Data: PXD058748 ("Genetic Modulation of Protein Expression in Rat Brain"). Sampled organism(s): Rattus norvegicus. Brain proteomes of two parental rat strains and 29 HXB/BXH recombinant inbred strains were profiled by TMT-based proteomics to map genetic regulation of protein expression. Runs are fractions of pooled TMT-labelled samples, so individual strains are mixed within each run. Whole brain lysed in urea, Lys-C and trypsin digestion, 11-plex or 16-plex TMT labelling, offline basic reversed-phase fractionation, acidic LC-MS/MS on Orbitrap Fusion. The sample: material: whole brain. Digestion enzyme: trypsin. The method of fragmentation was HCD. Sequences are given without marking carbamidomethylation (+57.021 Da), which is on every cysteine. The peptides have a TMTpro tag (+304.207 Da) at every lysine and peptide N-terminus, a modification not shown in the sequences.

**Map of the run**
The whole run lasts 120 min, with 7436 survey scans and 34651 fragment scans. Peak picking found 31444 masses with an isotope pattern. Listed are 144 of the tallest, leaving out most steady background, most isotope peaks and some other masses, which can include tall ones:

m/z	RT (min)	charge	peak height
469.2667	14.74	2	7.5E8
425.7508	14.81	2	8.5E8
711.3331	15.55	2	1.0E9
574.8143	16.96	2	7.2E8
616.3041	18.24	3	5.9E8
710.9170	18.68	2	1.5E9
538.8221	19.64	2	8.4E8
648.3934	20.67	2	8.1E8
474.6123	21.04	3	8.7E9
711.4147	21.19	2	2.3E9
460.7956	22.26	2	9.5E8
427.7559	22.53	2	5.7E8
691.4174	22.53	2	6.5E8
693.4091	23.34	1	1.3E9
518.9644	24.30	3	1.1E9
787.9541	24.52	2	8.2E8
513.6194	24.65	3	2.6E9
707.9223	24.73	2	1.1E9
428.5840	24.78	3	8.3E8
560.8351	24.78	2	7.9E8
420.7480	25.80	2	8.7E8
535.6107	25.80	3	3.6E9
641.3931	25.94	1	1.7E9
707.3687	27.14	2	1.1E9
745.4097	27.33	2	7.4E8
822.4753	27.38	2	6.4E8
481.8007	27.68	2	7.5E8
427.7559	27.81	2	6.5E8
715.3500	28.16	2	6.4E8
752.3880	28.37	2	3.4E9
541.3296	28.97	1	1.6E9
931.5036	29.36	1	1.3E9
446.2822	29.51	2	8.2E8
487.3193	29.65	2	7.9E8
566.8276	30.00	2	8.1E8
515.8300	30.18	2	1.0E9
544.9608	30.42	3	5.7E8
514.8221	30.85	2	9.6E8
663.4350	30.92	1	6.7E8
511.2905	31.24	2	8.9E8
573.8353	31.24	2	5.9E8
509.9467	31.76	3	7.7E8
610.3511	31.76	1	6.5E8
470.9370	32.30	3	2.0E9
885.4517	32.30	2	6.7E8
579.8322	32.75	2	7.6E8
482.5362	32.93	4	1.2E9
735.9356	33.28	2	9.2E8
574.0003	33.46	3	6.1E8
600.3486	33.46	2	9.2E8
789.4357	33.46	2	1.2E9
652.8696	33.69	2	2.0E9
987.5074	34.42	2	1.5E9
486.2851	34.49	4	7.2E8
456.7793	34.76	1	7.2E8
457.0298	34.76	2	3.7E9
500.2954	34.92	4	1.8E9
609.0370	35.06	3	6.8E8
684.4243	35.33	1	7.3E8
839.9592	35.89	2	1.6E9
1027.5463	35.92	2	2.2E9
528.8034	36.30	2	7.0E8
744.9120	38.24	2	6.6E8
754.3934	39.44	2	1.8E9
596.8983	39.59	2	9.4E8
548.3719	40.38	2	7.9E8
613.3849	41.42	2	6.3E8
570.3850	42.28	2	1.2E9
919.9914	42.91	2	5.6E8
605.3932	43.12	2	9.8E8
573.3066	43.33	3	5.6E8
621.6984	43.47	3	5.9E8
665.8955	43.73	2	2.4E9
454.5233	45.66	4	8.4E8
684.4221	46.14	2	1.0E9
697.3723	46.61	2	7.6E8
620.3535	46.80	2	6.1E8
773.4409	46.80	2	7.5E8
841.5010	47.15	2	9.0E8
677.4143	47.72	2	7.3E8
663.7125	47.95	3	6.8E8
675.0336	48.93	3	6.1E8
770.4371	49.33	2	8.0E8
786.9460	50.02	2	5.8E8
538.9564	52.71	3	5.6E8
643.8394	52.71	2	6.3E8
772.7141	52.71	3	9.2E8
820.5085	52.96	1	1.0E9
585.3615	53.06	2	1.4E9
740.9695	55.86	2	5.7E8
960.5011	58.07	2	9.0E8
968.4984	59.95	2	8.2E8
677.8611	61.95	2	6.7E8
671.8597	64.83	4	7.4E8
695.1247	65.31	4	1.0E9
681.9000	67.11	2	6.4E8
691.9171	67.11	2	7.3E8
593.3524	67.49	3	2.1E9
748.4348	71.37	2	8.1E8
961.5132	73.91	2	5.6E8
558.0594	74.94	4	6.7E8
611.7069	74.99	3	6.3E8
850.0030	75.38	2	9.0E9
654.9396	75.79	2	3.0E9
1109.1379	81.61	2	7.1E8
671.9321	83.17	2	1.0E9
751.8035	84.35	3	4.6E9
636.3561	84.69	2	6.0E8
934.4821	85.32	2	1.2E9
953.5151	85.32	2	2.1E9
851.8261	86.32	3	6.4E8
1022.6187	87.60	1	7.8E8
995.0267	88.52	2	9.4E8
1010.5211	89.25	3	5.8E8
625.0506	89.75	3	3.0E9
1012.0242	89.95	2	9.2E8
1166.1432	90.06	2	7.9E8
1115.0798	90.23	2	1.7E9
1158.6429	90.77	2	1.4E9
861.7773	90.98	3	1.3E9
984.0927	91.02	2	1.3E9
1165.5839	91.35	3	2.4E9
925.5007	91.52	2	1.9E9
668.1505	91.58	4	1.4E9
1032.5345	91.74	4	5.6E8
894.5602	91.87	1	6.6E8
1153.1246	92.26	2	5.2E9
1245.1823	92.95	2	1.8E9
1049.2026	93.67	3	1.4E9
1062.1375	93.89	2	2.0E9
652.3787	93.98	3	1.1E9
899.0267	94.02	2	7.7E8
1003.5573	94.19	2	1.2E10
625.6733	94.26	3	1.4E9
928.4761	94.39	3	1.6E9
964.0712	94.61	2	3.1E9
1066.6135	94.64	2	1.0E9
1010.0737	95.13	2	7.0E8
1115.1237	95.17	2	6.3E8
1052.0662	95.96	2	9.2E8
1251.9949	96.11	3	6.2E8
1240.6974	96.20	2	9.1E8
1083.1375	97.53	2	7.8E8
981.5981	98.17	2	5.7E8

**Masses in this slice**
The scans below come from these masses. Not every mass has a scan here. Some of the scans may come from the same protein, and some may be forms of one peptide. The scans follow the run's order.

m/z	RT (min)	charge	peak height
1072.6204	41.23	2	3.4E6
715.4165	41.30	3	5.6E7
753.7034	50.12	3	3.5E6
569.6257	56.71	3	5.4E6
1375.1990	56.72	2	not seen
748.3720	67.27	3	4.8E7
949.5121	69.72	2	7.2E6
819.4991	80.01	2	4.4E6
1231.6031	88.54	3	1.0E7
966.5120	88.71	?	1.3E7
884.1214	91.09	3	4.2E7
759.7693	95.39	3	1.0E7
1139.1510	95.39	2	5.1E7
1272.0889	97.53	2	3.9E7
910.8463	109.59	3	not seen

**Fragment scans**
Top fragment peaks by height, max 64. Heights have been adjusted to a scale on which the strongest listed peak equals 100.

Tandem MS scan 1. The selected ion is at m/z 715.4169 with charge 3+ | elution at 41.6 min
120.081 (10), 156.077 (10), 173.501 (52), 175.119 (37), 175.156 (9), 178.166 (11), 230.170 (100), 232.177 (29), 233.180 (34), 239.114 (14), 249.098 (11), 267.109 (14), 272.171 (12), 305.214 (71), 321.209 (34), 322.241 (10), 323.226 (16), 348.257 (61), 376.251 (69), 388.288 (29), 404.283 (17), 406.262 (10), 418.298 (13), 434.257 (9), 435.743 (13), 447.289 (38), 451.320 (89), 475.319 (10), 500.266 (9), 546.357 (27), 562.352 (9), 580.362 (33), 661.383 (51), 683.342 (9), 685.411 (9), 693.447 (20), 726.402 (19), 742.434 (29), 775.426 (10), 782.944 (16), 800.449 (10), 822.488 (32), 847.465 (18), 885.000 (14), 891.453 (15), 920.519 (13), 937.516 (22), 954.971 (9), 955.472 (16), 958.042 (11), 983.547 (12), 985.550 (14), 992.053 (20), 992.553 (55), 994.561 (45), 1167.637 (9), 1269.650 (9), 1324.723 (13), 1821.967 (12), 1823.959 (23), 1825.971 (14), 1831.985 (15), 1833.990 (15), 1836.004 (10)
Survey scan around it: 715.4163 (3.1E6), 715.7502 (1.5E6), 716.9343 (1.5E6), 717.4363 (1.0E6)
What it could be: {"AAVDNKDELEK": "confident"}
Source protein: Receptor-type tyrosine-protein phosphatase N2 (Ptprn2, Q63475)
Marked peaks: tag ion (305.214), a1 (348.257), b1 (376.251), b2 (447.289), y1 (451.320), b3 (546.357), y2-H2O (562.352), y2 (580.362), b4 (661.383), y6++ (685.411), y3 (693.447), b8++ (726.402), y7++ (742.434), b5 (775.426), b9++ (782.944), y4 (822.488), b10++ (847.465), y10++ (885.000), y5 (937.516)

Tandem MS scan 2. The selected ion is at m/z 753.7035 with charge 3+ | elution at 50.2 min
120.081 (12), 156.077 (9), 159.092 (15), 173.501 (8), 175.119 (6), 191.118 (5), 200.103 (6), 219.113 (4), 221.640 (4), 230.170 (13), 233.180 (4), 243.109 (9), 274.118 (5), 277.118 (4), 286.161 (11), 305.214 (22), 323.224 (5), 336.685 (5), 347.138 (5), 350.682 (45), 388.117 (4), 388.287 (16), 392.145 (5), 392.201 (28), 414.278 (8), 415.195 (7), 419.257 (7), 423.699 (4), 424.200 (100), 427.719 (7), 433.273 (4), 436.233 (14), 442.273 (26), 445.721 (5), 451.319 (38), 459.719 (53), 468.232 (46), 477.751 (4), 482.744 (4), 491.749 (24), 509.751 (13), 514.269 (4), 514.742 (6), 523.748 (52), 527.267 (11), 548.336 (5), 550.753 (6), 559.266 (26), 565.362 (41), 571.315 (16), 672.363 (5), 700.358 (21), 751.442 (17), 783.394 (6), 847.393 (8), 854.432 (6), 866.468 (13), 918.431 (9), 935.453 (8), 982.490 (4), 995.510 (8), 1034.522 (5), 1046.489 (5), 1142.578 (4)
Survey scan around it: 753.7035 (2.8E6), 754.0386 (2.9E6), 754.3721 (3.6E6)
What it could be: {"HEEM(+15.99)AQAFEDWNK": "confident"}
Source protein: 6-phosphogluconate dehydrogenase, decarboxylating (Pgd, P85968)
Marked peaks: immonium F (120.081), immonium W (159.092), internal-AF-CO (191.118), internal-AQ (200.103), internal-AF (219.113), b1++ (221.640), internal-FE (277.118), b2++ (286.161), tag ion (305.214), internal-M(+15.99)AQ (347.138), b3++ (350.682), internal-FED (392.145), a1 (414.278), b4-H2O++ (415.195), b4++ (424.200), b1 (442.273), y1 (451.319), b5++ (459.719), b6-H2O++ (514.742), b6++ (523.748), y2-NH3 (548.336), b7-NH3++ (550.753), b7++ (559.266), y2 (565.362), b2 (571.315), a3 (672.363), b3 (700.358), y3 (751.442), b4-CH4SO (783.394), b4 (847.393), b5-CH4SO (854.432), y4 (866.468), b5 (918.431), b6-CH4SO (982.490), y5 (995.510), b6 (1046.489), y6 (1142.578)

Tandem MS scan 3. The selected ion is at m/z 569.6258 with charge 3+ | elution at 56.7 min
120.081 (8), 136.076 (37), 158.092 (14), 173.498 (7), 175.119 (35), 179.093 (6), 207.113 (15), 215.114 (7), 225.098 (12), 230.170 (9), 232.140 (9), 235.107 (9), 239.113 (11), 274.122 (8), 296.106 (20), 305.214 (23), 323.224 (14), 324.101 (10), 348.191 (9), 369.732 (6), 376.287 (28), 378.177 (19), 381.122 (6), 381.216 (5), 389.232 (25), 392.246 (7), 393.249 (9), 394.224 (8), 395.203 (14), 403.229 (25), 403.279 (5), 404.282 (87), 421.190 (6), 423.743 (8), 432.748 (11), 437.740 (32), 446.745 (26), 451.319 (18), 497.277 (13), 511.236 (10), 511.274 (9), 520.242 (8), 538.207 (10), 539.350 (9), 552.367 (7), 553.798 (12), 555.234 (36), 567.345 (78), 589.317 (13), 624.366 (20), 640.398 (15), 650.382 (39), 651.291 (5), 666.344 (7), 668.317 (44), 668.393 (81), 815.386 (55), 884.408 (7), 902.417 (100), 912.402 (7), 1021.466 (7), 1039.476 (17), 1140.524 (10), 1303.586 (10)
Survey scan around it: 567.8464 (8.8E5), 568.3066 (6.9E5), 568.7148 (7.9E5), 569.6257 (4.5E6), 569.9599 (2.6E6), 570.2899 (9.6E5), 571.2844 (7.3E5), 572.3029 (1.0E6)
What it could be: {"VYTHSFLCYGR": "confident"}
Source protein: Ectonucleoside triphosphate diphosphohydrolase 2 (Entpd2, O35795)
Marked peaks: immonium F (120.081), immonium Y (136.076), y1-NH3 (158.092), y1 (175.119), internal-SF-CO (207.113), y2-NH3 (215.114), internal-HS (225.098), y2 (232.140), internal-SF (235.107), internal-TH (239.113), internal-LC (274.122), internal-CY-CO (296.106), tag ion (305.214), internal-CY (324.101), internal-SFL (348.191), a1 (376.287), y3-NH3 (378.177), internal-CYG (381.122), b4-H2O++ (394.224), y3 (395.203), b4++ (403.229), b1 (404.282), internal-FLC (421.190), b5-H2O++ (437.740), b5++ (446.745), y8-H2O++ (511.236), b6-H2O++ (511.274), y8++ (520.242), y4-NH3 (538.207), a2 (539.350), y4 (555.234), b2 (567.345), a3 (640.398), b3-H2O (650.382), y5-NH3 (651.291), y5 (668.317), b3 (668.393), y6 (815.386), y7-H2O (884.408), y7 (902.417), y8-H2O (1021.466), y8 (1039.476), y9 (1140.524), y10 (1303.586)

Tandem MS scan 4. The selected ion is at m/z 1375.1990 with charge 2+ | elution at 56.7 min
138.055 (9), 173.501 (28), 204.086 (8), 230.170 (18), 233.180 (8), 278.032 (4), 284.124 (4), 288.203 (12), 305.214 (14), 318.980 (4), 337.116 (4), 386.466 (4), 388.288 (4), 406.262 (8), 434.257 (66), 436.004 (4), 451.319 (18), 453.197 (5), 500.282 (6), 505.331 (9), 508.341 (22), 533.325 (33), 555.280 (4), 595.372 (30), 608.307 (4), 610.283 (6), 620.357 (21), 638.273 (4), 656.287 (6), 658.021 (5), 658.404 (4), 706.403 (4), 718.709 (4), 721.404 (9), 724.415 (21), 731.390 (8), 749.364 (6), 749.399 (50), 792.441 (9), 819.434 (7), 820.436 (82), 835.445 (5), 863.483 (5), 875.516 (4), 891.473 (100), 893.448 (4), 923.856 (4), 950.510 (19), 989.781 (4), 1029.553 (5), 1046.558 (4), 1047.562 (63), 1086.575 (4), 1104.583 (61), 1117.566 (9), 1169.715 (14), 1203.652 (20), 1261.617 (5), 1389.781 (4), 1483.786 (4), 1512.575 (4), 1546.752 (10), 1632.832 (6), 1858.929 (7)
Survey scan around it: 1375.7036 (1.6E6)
What it could be: {"EVSEAAPEGSLGDVGPPEESGK": "confident"}
Source protein: G1 to S phase transition 2 (Gspt2, A0A096MJE3)
Marked peaks: internal-PEG (284.124), tag ion (305.214), a1 (406.262), b1 (434.257), y1 (451.319), internal-PPEE (453.197), a2 (505.331), y2 (508.341), b2 (533.325), y3 (595.372), b3 (620.357), y4-H2O (706.403), a4 (721.404), y4 (724.415), b4-H2O (731.390), b4 (749.399), a5 (792.441), b5 (820.436), y5-H2O (835.445), a6 (863.483), b6 (891.473), y6 (950.510), y7-H2O (1029.553), y7 (1047.562), y8-H2O (1086.575), y8 (1104.583), b8 (1117.566), y9 (1203.652), b10 (1261.617), b13 (1546.752), y14 (1632.832), y16 (1858.929)

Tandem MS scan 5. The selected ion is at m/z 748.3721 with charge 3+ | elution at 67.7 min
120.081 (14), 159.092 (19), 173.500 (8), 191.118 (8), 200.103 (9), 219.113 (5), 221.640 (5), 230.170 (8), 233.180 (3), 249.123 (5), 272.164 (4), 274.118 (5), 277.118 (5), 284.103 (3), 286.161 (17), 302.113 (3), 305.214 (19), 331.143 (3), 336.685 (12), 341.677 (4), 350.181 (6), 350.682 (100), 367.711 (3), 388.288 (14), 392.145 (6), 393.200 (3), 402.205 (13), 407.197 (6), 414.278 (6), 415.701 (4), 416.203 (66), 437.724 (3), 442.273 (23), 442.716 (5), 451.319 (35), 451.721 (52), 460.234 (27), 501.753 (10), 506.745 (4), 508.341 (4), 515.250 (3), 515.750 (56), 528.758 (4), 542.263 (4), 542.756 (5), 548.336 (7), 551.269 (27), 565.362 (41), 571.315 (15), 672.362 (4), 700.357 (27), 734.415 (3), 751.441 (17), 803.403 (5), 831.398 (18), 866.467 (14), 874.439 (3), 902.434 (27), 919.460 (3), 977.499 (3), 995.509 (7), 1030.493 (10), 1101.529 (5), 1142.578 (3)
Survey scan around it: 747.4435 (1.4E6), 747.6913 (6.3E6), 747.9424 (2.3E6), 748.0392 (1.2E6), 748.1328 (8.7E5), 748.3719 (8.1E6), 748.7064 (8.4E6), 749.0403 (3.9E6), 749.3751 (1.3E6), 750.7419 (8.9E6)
Compared with scan 2, this peptide measures about 15.99 Da lighter. The peaks in common include that scan's b3, b3++, y1, y2, y3, y4, y5 and y6. Shifted by that mass, divided by the ion's charge: that scan's b4 to 831.398, b4++ to 416.203, b5 to 902.434, b5++ to 451.721, b6 to 1030.493.
What it could be: {"HEEMAQAFEDWNK": "confident"}
Source protein: 6-phosphogluconate dehydrogenase, decarboxylating (Pgd, P85968)
Marked peaks: immonium F (120.081), immonium W (159.092), internal-AF-CO (191.118), internal-AQ (200.103), internal-AF (219.113), b1++ (221.640), internal-FE-CO (249.123), internal-DW-CO (274.118), internal-FE (277.118), b2++ (286.161), internal-DW (302.113), tag ion (305.214), internal-MAQ (331.143), b3-H2O++ (341.677), b3++ (350.682), y3-NH3++ (367.711), internal-FED (392.145), b4-H2O++ (407.197), a1 (414.278), b4++ (416.203), b1 (442.273), b5-H2O++ (442.716), y1 (451.319), b5++ (451.721), b6-H2O++ (506.745), b6++ (515.750), b7-H2O++ (542.263), b7-NH3++ (542.756), y2-NH3 (548.336), b7++ (551.269), y2 (565.362), b2 (571.315), a3 (672.362), b3 (700.357), y3-NH3 (734.415), y3 (751.441), a4 (803.403), b4 (831.398), y4 (866.467), a5 (874.439), b5 (902.434), y5-H2O (977.499), y5 (995.509), b6 (1030.493), b7 (1101.529), y6 (1142.578)

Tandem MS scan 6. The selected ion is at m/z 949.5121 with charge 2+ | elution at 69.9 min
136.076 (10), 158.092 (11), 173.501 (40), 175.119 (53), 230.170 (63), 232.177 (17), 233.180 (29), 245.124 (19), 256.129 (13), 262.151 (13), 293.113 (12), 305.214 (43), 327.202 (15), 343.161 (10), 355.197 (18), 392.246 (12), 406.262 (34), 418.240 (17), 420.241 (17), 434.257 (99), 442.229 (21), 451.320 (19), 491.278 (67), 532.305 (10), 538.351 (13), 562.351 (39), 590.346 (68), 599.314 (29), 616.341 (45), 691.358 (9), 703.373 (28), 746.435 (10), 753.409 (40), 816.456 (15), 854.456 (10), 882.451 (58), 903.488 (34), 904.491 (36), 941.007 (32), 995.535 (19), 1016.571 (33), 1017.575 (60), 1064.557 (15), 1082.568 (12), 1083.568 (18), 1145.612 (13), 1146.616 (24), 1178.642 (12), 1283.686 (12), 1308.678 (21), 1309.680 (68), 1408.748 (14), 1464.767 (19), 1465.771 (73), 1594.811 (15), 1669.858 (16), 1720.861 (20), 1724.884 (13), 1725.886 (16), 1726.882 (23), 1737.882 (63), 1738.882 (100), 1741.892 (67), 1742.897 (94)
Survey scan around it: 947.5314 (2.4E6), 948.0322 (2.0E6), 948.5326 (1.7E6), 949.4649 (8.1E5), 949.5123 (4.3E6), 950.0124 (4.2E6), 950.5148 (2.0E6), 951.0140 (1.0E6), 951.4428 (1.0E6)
What it could be: {"EGVYEISLSPTGVSR": "confident"}
Source protein: Alpha-ketoglutarate-dependent dioxygenase alkB homolog 3 (Alkbh3, Q5XIC8)
Marked peaks: immonium Y (136.076), y1-NH3 (158.092), y1 (175.119), y2-NH3 (245.124), internal-PTG (256.129), y2 (262.151), internal-YE (293.113), tag ion (305.214), internal-SPTG (343.161), internal-PTGV (355.197), a1 (406.262), y4 (418.240), b1 (434.257), internal-PTGVS (442.229), b2 (491.278), a3 (562.351), b3 (590.346), y6-NH3 (599.314), y6 (616.341), y7 (703.373), b4 (753.409), y8 (816.456), a5 (854.456), b5 (882.451), y9 (903.488), y9 13C (904.491), p-NH3++ (941.007), b6 (995.535), y10 (1016.571), b7-H2O (1064.557), b7 (1082.568), y11 (1145.612), y12 (1308.678), y14 (1464.767)

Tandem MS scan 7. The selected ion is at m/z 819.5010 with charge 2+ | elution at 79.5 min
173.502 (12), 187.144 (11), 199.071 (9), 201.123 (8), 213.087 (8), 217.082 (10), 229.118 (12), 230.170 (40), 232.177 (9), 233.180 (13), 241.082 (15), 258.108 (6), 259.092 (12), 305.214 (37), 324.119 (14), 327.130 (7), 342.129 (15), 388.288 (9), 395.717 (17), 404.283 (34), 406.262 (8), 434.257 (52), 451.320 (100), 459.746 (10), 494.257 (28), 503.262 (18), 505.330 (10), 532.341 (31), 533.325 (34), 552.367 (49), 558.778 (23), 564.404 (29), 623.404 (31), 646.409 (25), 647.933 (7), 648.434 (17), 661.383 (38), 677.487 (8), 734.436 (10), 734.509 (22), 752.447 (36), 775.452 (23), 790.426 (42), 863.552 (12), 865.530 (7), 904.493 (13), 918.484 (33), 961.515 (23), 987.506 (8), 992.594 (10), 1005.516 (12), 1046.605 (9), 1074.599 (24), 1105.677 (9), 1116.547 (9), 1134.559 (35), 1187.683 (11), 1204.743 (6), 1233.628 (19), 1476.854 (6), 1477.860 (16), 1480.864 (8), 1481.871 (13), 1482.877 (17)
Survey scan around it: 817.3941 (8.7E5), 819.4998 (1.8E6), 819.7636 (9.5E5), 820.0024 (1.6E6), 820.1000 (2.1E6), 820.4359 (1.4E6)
What it could be: {"EVLEEGLLK": "confident"}
Source protein: Myb-binding protein 1A (Mybbp1a, O35821)
Marked peaks: tag ion (305.214), a1 (406.262), b1 (434.257), y1 (451.320), a2 (505.330), b2 (533.325), y2 (564.404), b3 (646.409), y3 (677.487), y4 (734.509), b4 (775.452), y5 (863.552), b5 (904.493), b6 (961.515), y6 (992.594), a7 (1046.605), b7 (1074.599), y7 (1105.677), b8 (1187.683), y8 (1204.743)

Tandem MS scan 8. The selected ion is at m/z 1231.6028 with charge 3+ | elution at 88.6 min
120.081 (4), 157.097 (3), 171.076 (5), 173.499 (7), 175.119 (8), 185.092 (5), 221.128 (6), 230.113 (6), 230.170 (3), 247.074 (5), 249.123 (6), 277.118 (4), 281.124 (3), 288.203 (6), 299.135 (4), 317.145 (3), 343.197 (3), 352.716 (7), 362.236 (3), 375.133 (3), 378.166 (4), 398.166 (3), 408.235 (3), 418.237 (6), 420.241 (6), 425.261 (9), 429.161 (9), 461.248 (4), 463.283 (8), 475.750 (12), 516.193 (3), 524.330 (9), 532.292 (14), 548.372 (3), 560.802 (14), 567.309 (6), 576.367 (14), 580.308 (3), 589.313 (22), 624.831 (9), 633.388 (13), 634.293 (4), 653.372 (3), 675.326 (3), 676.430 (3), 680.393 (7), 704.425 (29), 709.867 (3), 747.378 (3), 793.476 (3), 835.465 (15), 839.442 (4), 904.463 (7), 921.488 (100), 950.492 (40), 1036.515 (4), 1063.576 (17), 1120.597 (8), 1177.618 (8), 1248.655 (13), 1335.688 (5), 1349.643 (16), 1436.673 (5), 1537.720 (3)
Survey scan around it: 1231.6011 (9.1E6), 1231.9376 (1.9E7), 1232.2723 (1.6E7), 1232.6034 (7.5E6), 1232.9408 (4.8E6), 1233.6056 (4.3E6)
What it could be: {"GTLGAMDLGGASTQITFETTSPSEDPGNEVHLR": "confident"}
Source protein: Ectonucleoside triphosphate diphosphohydrolase 2 (Entpd2, O35795)
Marked peaks: immonium F (120.081), internal-SP-CO (157.097), y1 (175.119), internal-SP (185.092), internal-TF-CO (221.128), internal-TQ (230.113), internal-MD (247.074), internal-TF (249.123), internal-FE (277.118), y2 (288.203), internal-STQ-H2O (299.135), internal-STQ (317.145), internal-TQI (343.197), b1 (362.236), internal-GAMD (375.133), internal-TFE (378.166), internal-PGNE (398.166), y3-NH3 (408.235), y3 (425.261), internal-PSED (429.161), y8++ (461.248), b2 (463.283), y4 (524.330), a3 (548.372), b3 (576.367), b4 (633.388), internal-PGNEVH (634.293), y5 (653.372), y12++ (675.326), a5 (676.430), b5 (704.425), b6 (835.465), y8-NH3 (904.463), y8 (921.488), b7 (950.492), y9 (1036.515), b8 (1063.576), b9 (1120.597), b10 (1177.618), b11 (1248.655), b12 (1335.688), y12 (1349.643), y13 (1436.673), y14 (1537.720)

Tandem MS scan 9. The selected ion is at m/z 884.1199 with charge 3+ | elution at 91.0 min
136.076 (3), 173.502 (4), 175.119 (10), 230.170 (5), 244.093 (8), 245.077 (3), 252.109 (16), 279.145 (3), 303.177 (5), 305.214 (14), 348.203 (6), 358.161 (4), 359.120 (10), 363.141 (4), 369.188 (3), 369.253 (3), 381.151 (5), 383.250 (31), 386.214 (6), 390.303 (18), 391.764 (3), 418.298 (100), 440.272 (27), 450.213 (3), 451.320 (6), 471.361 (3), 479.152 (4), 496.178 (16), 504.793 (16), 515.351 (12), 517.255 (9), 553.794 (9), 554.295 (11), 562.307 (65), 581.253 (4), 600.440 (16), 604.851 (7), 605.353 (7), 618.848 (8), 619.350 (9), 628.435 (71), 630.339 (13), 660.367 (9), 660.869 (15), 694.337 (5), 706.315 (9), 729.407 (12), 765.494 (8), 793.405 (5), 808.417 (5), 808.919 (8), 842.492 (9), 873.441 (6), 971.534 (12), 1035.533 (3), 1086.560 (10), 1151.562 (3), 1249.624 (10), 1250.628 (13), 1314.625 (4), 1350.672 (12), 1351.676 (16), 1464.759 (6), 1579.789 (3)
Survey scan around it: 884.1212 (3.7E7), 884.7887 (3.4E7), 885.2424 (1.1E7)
What it could be: {"IPIHNEDITYDELVLMM(+15.99)QR": "fairly confident", "IPIHNEDITYDELVLM(+15.99)MQR": "doubtful"}
Same sequence; the site is what is uncertain.
Source protein: RCG52996, isoform CRA_a (Tfg, Q6AYR1)
Marked peaks, taking the likeliest candidate: immonium Y (136.076), y1 (175.119), internal-NE (244.093), internal-ED (245.077), internal-HN (252.109), y2 (303.177), tag ion (305.214), internal-PIH (348.203), internal-EDI (358.161), internal-NED (359.120), internal-HNE-H2O (363.141), internal-HNE (381.151), b4++ (383.250), y3-CH4SO (386.214), a1 (390.303), b1 (418.298), b5++ (440.272), y3 (450.213), internal-HNED (496.178), b6++ (504.793), b2 (515.351), y4-CH4SO (517.255), b7-NH3++ (553.794), b7-NH3++ 13C (554.295), b7++ (562.307), y4 (581.253), a3 (600.440), b8++ (618.848), b8++ 13C (619.350), b3 (628.435), y5-CH4SO (630.339), b9-H2O++ (660.367), y5 (694.337), internal-PIHNED (706.315), y6-CH4SO (729.407), b4 (765.494), y6 (793.405), b11++ (808.417), b11++ 13C (808.919), y7-CH4SO (842.492), y8-CH4SO (971.534), y8 (1035.533), y9-CH4SO (1086.560), y10-CH4SO (1249.624), y10-CH4SO 13C (1250.628), y11-CH4SO (1350.672), y11-CH4SO 13C (1351.676)

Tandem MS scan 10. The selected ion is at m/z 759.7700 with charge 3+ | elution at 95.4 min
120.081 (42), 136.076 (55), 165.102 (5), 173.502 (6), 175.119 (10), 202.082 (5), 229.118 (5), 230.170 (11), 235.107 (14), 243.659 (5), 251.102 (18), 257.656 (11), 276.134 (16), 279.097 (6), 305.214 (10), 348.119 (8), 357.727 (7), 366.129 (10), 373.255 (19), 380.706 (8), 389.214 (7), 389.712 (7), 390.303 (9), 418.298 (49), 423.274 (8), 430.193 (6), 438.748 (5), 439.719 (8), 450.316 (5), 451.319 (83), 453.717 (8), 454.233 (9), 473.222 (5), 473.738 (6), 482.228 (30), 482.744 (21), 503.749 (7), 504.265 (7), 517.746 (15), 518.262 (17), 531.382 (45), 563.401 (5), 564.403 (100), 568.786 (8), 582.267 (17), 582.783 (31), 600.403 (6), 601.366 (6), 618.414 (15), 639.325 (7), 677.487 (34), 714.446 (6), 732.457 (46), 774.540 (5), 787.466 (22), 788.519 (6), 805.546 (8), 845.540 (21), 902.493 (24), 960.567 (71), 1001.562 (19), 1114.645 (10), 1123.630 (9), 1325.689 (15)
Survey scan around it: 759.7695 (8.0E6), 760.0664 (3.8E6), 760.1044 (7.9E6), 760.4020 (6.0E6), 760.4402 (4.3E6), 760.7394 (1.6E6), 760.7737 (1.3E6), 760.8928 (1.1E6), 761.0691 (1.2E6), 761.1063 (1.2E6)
What it could be: {"IISNLDYSDFQIIK": "confident"}
Source protein: acylphosphatase (Acyp1, A0A0G2K899)
Marked peaks: immonium F (120.081), immonium Y (136.076), internal-SN (202.082), internal-LD (229.118), internal-YS (251.102), internal-FQ (276.134), internal-DY (279.097), tag ion (305.214), internal-DYS-H2O (348.119), internal-DYS (366.129), a1 (390.303), b1 (418.298), internal-SNLD (430.193), y1 (451.319), b2 (531.382), y2 (564.403), b3-H2O (600.403), b3 (618.414), y3 (677.487), b4-H2O (714.446), b4 (732.457), y4-NH3 (788.519), y4 (805.546), b5 (845.540), b6 (960.567), b7 (1123.630), b9 (1325.689)

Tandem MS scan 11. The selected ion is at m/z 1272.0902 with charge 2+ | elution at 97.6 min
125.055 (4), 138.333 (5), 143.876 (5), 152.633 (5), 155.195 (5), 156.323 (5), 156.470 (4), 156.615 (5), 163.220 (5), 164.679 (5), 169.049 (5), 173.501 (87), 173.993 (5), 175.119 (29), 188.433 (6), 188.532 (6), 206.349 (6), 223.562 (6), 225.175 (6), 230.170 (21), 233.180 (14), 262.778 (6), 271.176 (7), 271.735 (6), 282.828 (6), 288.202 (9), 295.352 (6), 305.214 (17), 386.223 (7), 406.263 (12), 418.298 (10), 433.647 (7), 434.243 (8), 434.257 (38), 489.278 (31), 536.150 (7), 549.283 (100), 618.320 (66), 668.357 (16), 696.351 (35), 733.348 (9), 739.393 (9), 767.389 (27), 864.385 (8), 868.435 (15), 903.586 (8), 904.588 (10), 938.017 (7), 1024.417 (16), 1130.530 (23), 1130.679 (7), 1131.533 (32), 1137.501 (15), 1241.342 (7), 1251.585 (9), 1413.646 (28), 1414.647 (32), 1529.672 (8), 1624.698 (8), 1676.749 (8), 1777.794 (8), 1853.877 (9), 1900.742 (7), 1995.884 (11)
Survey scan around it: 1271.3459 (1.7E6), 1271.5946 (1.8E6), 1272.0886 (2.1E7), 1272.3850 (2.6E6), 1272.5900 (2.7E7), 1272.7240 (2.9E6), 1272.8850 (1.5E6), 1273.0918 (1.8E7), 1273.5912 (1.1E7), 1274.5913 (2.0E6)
What it could be: {"EDFATFDYILCMDESNLR": "confident"}
Source protein: Low molecular weight phosphotyrosine protein phosphatase (Acp1, P41498)
Marked peaks: y1 (175.119), y2-NH3 (271.176), y2 (288.202), tag ion (305.214), a1 (406.263), b1 (434.257), y4 (489.278), internal-CMDE (536.150), b2 (549.283), y5 (618.320), a3 (668.357), b3 (696.351), y6 (733.348), a4 (739.393), b4 (767.389), y7 (864.385), b5 (868.435), y8 (1024.417), b7 (1130.530), y9 (1137.501), y11 (1413.646), y11 13C (1414.647)

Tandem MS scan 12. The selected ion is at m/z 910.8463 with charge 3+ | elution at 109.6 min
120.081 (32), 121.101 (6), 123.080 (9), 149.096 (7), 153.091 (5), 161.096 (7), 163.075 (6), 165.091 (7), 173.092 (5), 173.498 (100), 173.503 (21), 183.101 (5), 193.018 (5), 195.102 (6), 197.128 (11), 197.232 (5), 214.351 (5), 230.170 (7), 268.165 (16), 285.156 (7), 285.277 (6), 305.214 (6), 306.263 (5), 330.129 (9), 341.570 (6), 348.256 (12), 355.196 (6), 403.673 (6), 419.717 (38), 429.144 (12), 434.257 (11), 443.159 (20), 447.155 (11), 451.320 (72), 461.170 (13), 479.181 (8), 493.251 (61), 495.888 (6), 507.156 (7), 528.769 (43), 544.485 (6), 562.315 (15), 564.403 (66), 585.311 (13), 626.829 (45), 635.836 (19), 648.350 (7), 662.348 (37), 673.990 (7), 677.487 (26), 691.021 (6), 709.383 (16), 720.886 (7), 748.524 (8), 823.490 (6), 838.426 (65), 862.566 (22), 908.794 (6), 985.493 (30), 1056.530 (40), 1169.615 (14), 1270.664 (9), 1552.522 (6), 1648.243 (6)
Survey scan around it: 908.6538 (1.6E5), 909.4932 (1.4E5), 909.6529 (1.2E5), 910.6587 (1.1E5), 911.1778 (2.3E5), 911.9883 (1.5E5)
What it could be: {"EQFEFALTAVAEEVNAILK": "confident"}
Source protein: Receptor-type tyrosine-protein phosphatase N2 (Ptprn2, Q63475)
Marked peaks: immonium F (120.081), internal-VNA (285.156), tag ion (305.214), internal-AEE (330.129), b1 (434.257), y1 (451.320), b2 (562.315), y2 (564.403), y3 (677.487), b3 (709.383), y4 (748.524), b4 (838.426), y5 (862.566), b5 (985.493), b6 (1056.530), b7 (1169.615), b8 (1270.664)

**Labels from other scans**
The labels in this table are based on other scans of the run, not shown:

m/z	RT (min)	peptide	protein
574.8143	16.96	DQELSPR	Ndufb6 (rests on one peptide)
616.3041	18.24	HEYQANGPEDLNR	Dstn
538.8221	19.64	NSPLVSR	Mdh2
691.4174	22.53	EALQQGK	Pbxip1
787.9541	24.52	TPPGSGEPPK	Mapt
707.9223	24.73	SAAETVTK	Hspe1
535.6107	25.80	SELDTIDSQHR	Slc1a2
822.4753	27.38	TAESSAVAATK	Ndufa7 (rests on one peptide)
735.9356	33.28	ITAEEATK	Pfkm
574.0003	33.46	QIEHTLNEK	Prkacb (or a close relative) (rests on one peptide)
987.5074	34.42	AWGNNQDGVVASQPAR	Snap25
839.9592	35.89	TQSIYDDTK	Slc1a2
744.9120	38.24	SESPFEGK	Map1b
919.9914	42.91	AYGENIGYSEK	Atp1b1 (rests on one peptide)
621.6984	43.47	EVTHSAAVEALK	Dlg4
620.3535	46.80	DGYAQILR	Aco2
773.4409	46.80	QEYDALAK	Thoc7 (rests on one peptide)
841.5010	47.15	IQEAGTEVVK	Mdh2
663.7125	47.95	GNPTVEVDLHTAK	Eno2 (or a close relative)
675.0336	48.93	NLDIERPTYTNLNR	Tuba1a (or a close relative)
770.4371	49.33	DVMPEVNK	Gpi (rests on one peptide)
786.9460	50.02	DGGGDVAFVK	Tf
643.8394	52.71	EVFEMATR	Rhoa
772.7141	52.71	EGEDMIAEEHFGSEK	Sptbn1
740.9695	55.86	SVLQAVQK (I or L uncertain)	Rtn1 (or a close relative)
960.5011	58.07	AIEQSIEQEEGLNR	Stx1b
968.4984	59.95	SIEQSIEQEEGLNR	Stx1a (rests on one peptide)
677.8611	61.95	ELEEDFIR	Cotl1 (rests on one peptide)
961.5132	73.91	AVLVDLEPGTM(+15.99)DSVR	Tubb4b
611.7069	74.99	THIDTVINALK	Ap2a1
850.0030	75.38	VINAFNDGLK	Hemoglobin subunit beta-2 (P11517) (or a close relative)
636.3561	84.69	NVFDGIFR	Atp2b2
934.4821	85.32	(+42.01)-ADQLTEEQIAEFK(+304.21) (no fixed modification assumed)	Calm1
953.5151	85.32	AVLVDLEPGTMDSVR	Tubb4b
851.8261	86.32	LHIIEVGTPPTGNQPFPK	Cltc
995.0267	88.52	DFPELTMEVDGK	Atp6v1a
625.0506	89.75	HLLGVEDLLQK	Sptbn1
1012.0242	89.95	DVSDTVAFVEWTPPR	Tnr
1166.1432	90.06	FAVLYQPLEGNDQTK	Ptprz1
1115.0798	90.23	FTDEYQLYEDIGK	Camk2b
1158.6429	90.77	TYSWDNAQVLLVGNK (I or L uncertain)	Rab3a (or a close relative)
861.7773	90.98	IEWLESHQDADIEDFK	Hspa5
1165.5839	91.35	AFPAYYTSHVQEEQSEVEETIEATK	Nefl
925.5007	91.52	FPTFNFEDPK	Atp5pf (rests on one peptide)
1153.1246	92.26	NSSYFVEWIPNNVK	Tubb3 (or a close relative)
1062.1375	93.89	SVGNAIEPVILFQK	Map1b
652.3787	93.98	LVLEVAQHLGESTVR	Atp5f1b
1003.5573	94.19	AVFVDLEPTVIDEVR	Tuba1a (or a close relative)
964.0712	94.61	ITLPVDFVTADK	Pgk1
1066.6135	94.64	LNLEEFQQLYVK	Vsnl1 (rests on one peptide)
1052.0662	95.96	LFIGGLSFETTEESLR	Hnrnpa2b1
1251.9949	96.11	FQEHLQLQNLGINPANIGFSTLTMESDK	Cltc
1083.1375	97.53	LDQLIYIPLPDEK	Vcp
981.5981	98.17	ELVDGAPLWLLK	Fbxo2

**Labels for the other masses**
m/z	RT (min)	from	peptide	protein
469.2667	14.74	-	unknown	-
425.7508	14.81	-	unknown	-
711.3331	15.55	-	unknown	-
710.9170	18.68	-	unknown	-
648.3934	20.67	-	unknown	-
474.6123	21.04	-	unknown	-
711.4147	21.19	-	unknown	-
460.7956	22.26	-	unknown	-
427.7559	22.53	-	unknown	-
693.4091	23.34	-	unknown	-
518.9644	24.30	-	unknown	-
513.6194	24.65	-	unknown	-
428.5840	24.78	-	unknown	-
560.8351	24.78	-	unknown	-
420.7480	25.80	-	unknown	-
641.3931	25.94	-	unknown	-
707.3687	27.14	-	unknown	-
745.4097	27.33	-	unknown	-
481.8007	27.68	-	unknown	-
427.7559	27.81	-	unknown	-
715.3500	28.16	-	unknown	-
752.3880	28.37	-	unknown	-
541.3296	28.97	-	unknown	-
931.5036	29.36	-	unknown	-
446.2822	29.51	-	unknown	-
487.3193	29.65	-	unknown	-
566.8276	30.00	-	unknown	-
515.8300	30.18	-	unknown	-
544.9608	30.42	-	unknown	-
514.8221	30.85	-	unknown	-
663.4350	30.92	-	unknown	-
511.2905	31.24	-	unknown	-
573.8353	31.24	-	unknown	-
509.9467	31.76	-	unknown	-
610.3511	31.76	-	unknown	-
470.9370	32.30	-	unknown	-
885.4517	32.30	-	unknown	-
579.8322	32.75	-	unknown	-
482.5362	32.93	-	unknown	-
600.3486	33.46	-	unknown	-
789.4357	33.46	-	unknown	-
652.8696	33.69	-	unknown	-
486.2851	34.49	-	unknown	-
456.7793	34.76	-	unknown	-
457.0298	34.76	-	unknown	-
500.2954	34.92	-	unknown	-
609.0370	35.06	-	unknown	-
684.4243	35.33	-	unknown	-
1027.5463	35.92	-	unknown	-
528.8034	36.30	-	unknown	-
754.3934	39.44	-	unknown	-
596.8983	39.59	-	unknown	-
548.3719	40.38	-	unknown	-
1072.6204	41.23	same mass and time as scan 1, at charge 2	AAVDNKDELEK	Ptprn2
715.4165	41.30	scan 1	AAVDNKDELEK	Ptprn2
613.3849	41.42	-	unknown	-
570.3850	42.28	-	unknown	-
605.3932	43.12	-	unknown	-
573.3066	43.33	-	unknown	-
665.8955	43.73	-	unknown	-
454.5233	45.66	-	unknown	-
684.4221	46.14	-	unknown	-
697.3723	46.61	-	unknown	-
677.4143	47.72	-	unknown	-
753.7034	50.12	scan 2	HEEM(+15.99)AQAFEDWNK	Pgd
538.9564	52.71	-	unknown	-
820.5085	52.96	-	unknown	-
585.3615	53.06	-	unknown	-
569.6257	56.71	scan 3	VYTHSFLCYGR	Entpd2
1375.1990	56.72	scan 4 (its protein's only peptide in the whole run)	EVSEAAPEGSLGDVGPPEESGK	Gspt2 (rests on one peptide)
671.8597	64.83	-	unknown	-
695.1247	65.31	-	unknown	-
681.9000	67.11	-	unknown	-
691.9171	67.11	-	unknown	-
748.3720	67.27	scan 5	HEEMAQAFEDWNK	Pgd
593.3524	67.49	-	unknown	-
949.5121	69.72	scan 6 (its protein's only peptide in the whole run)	EGVYEISLSPTGVSR	Alkbh3 (rests on one peptide)
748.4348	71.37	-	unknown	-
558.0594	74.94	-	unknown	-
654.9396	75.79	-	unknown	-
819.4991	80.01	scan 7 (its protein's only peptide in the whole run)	EVLEEGLLK	Mybbp1a (rests on one peptide)
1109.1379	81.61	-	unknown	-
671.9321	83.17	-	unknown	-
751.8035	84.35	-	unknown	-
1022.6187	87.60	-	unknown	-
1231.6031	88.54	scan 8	GTLGAMDLGGASTQITFETTSPSEDPGNEVHLR	Entpd2
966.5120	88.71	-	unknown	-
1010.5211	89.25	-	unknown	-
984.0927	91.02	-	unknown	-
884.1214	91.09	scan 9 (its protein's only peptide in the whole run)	IPIHNEDITYDELVLMM(+15.99)QR (site uncertain)	Tfg (rests on one peptide)
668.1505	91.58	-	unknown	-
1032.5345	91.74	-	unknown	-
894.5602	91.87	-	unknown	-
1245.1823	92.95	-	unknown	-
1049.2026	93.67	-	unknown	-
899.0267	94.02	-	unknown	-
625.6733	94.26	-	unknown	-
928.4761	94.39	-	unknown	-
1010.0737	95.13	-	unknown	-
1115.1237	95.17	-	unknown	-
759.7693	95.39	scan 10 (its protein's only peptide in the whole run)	IISNLDYSDFQIIK	Acyp1 (rests on one peptide)
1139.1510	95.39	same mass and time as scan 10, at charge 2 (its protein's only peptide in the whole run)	IISNLDYSDFQIIK	Acyp1 (rests on one peptide)
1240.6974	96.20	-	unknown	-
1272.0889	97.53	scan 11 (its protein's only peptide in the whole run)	EDFATFDYILCMDESNLR	Acp1 (rests on one peptide)
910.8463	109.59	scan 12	EQFEFALTAVAEEVNAILK	Ptprn2

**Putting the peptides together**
- Scans 1 and 12: 2 peptides of Receptor-type tyrosine-protein phosphatase N2 (Ptprn2, Q63475). These scans cover residues 562-572 and 982-1000 of its 1004 residues.
- Scans 3 and 8: 2 peptides of Ectonucleoside triphosphate diphosphohydrolase 2 (Entpd2, O35795). These scans cover residues 195-227 and 235-245 of its 495 residues.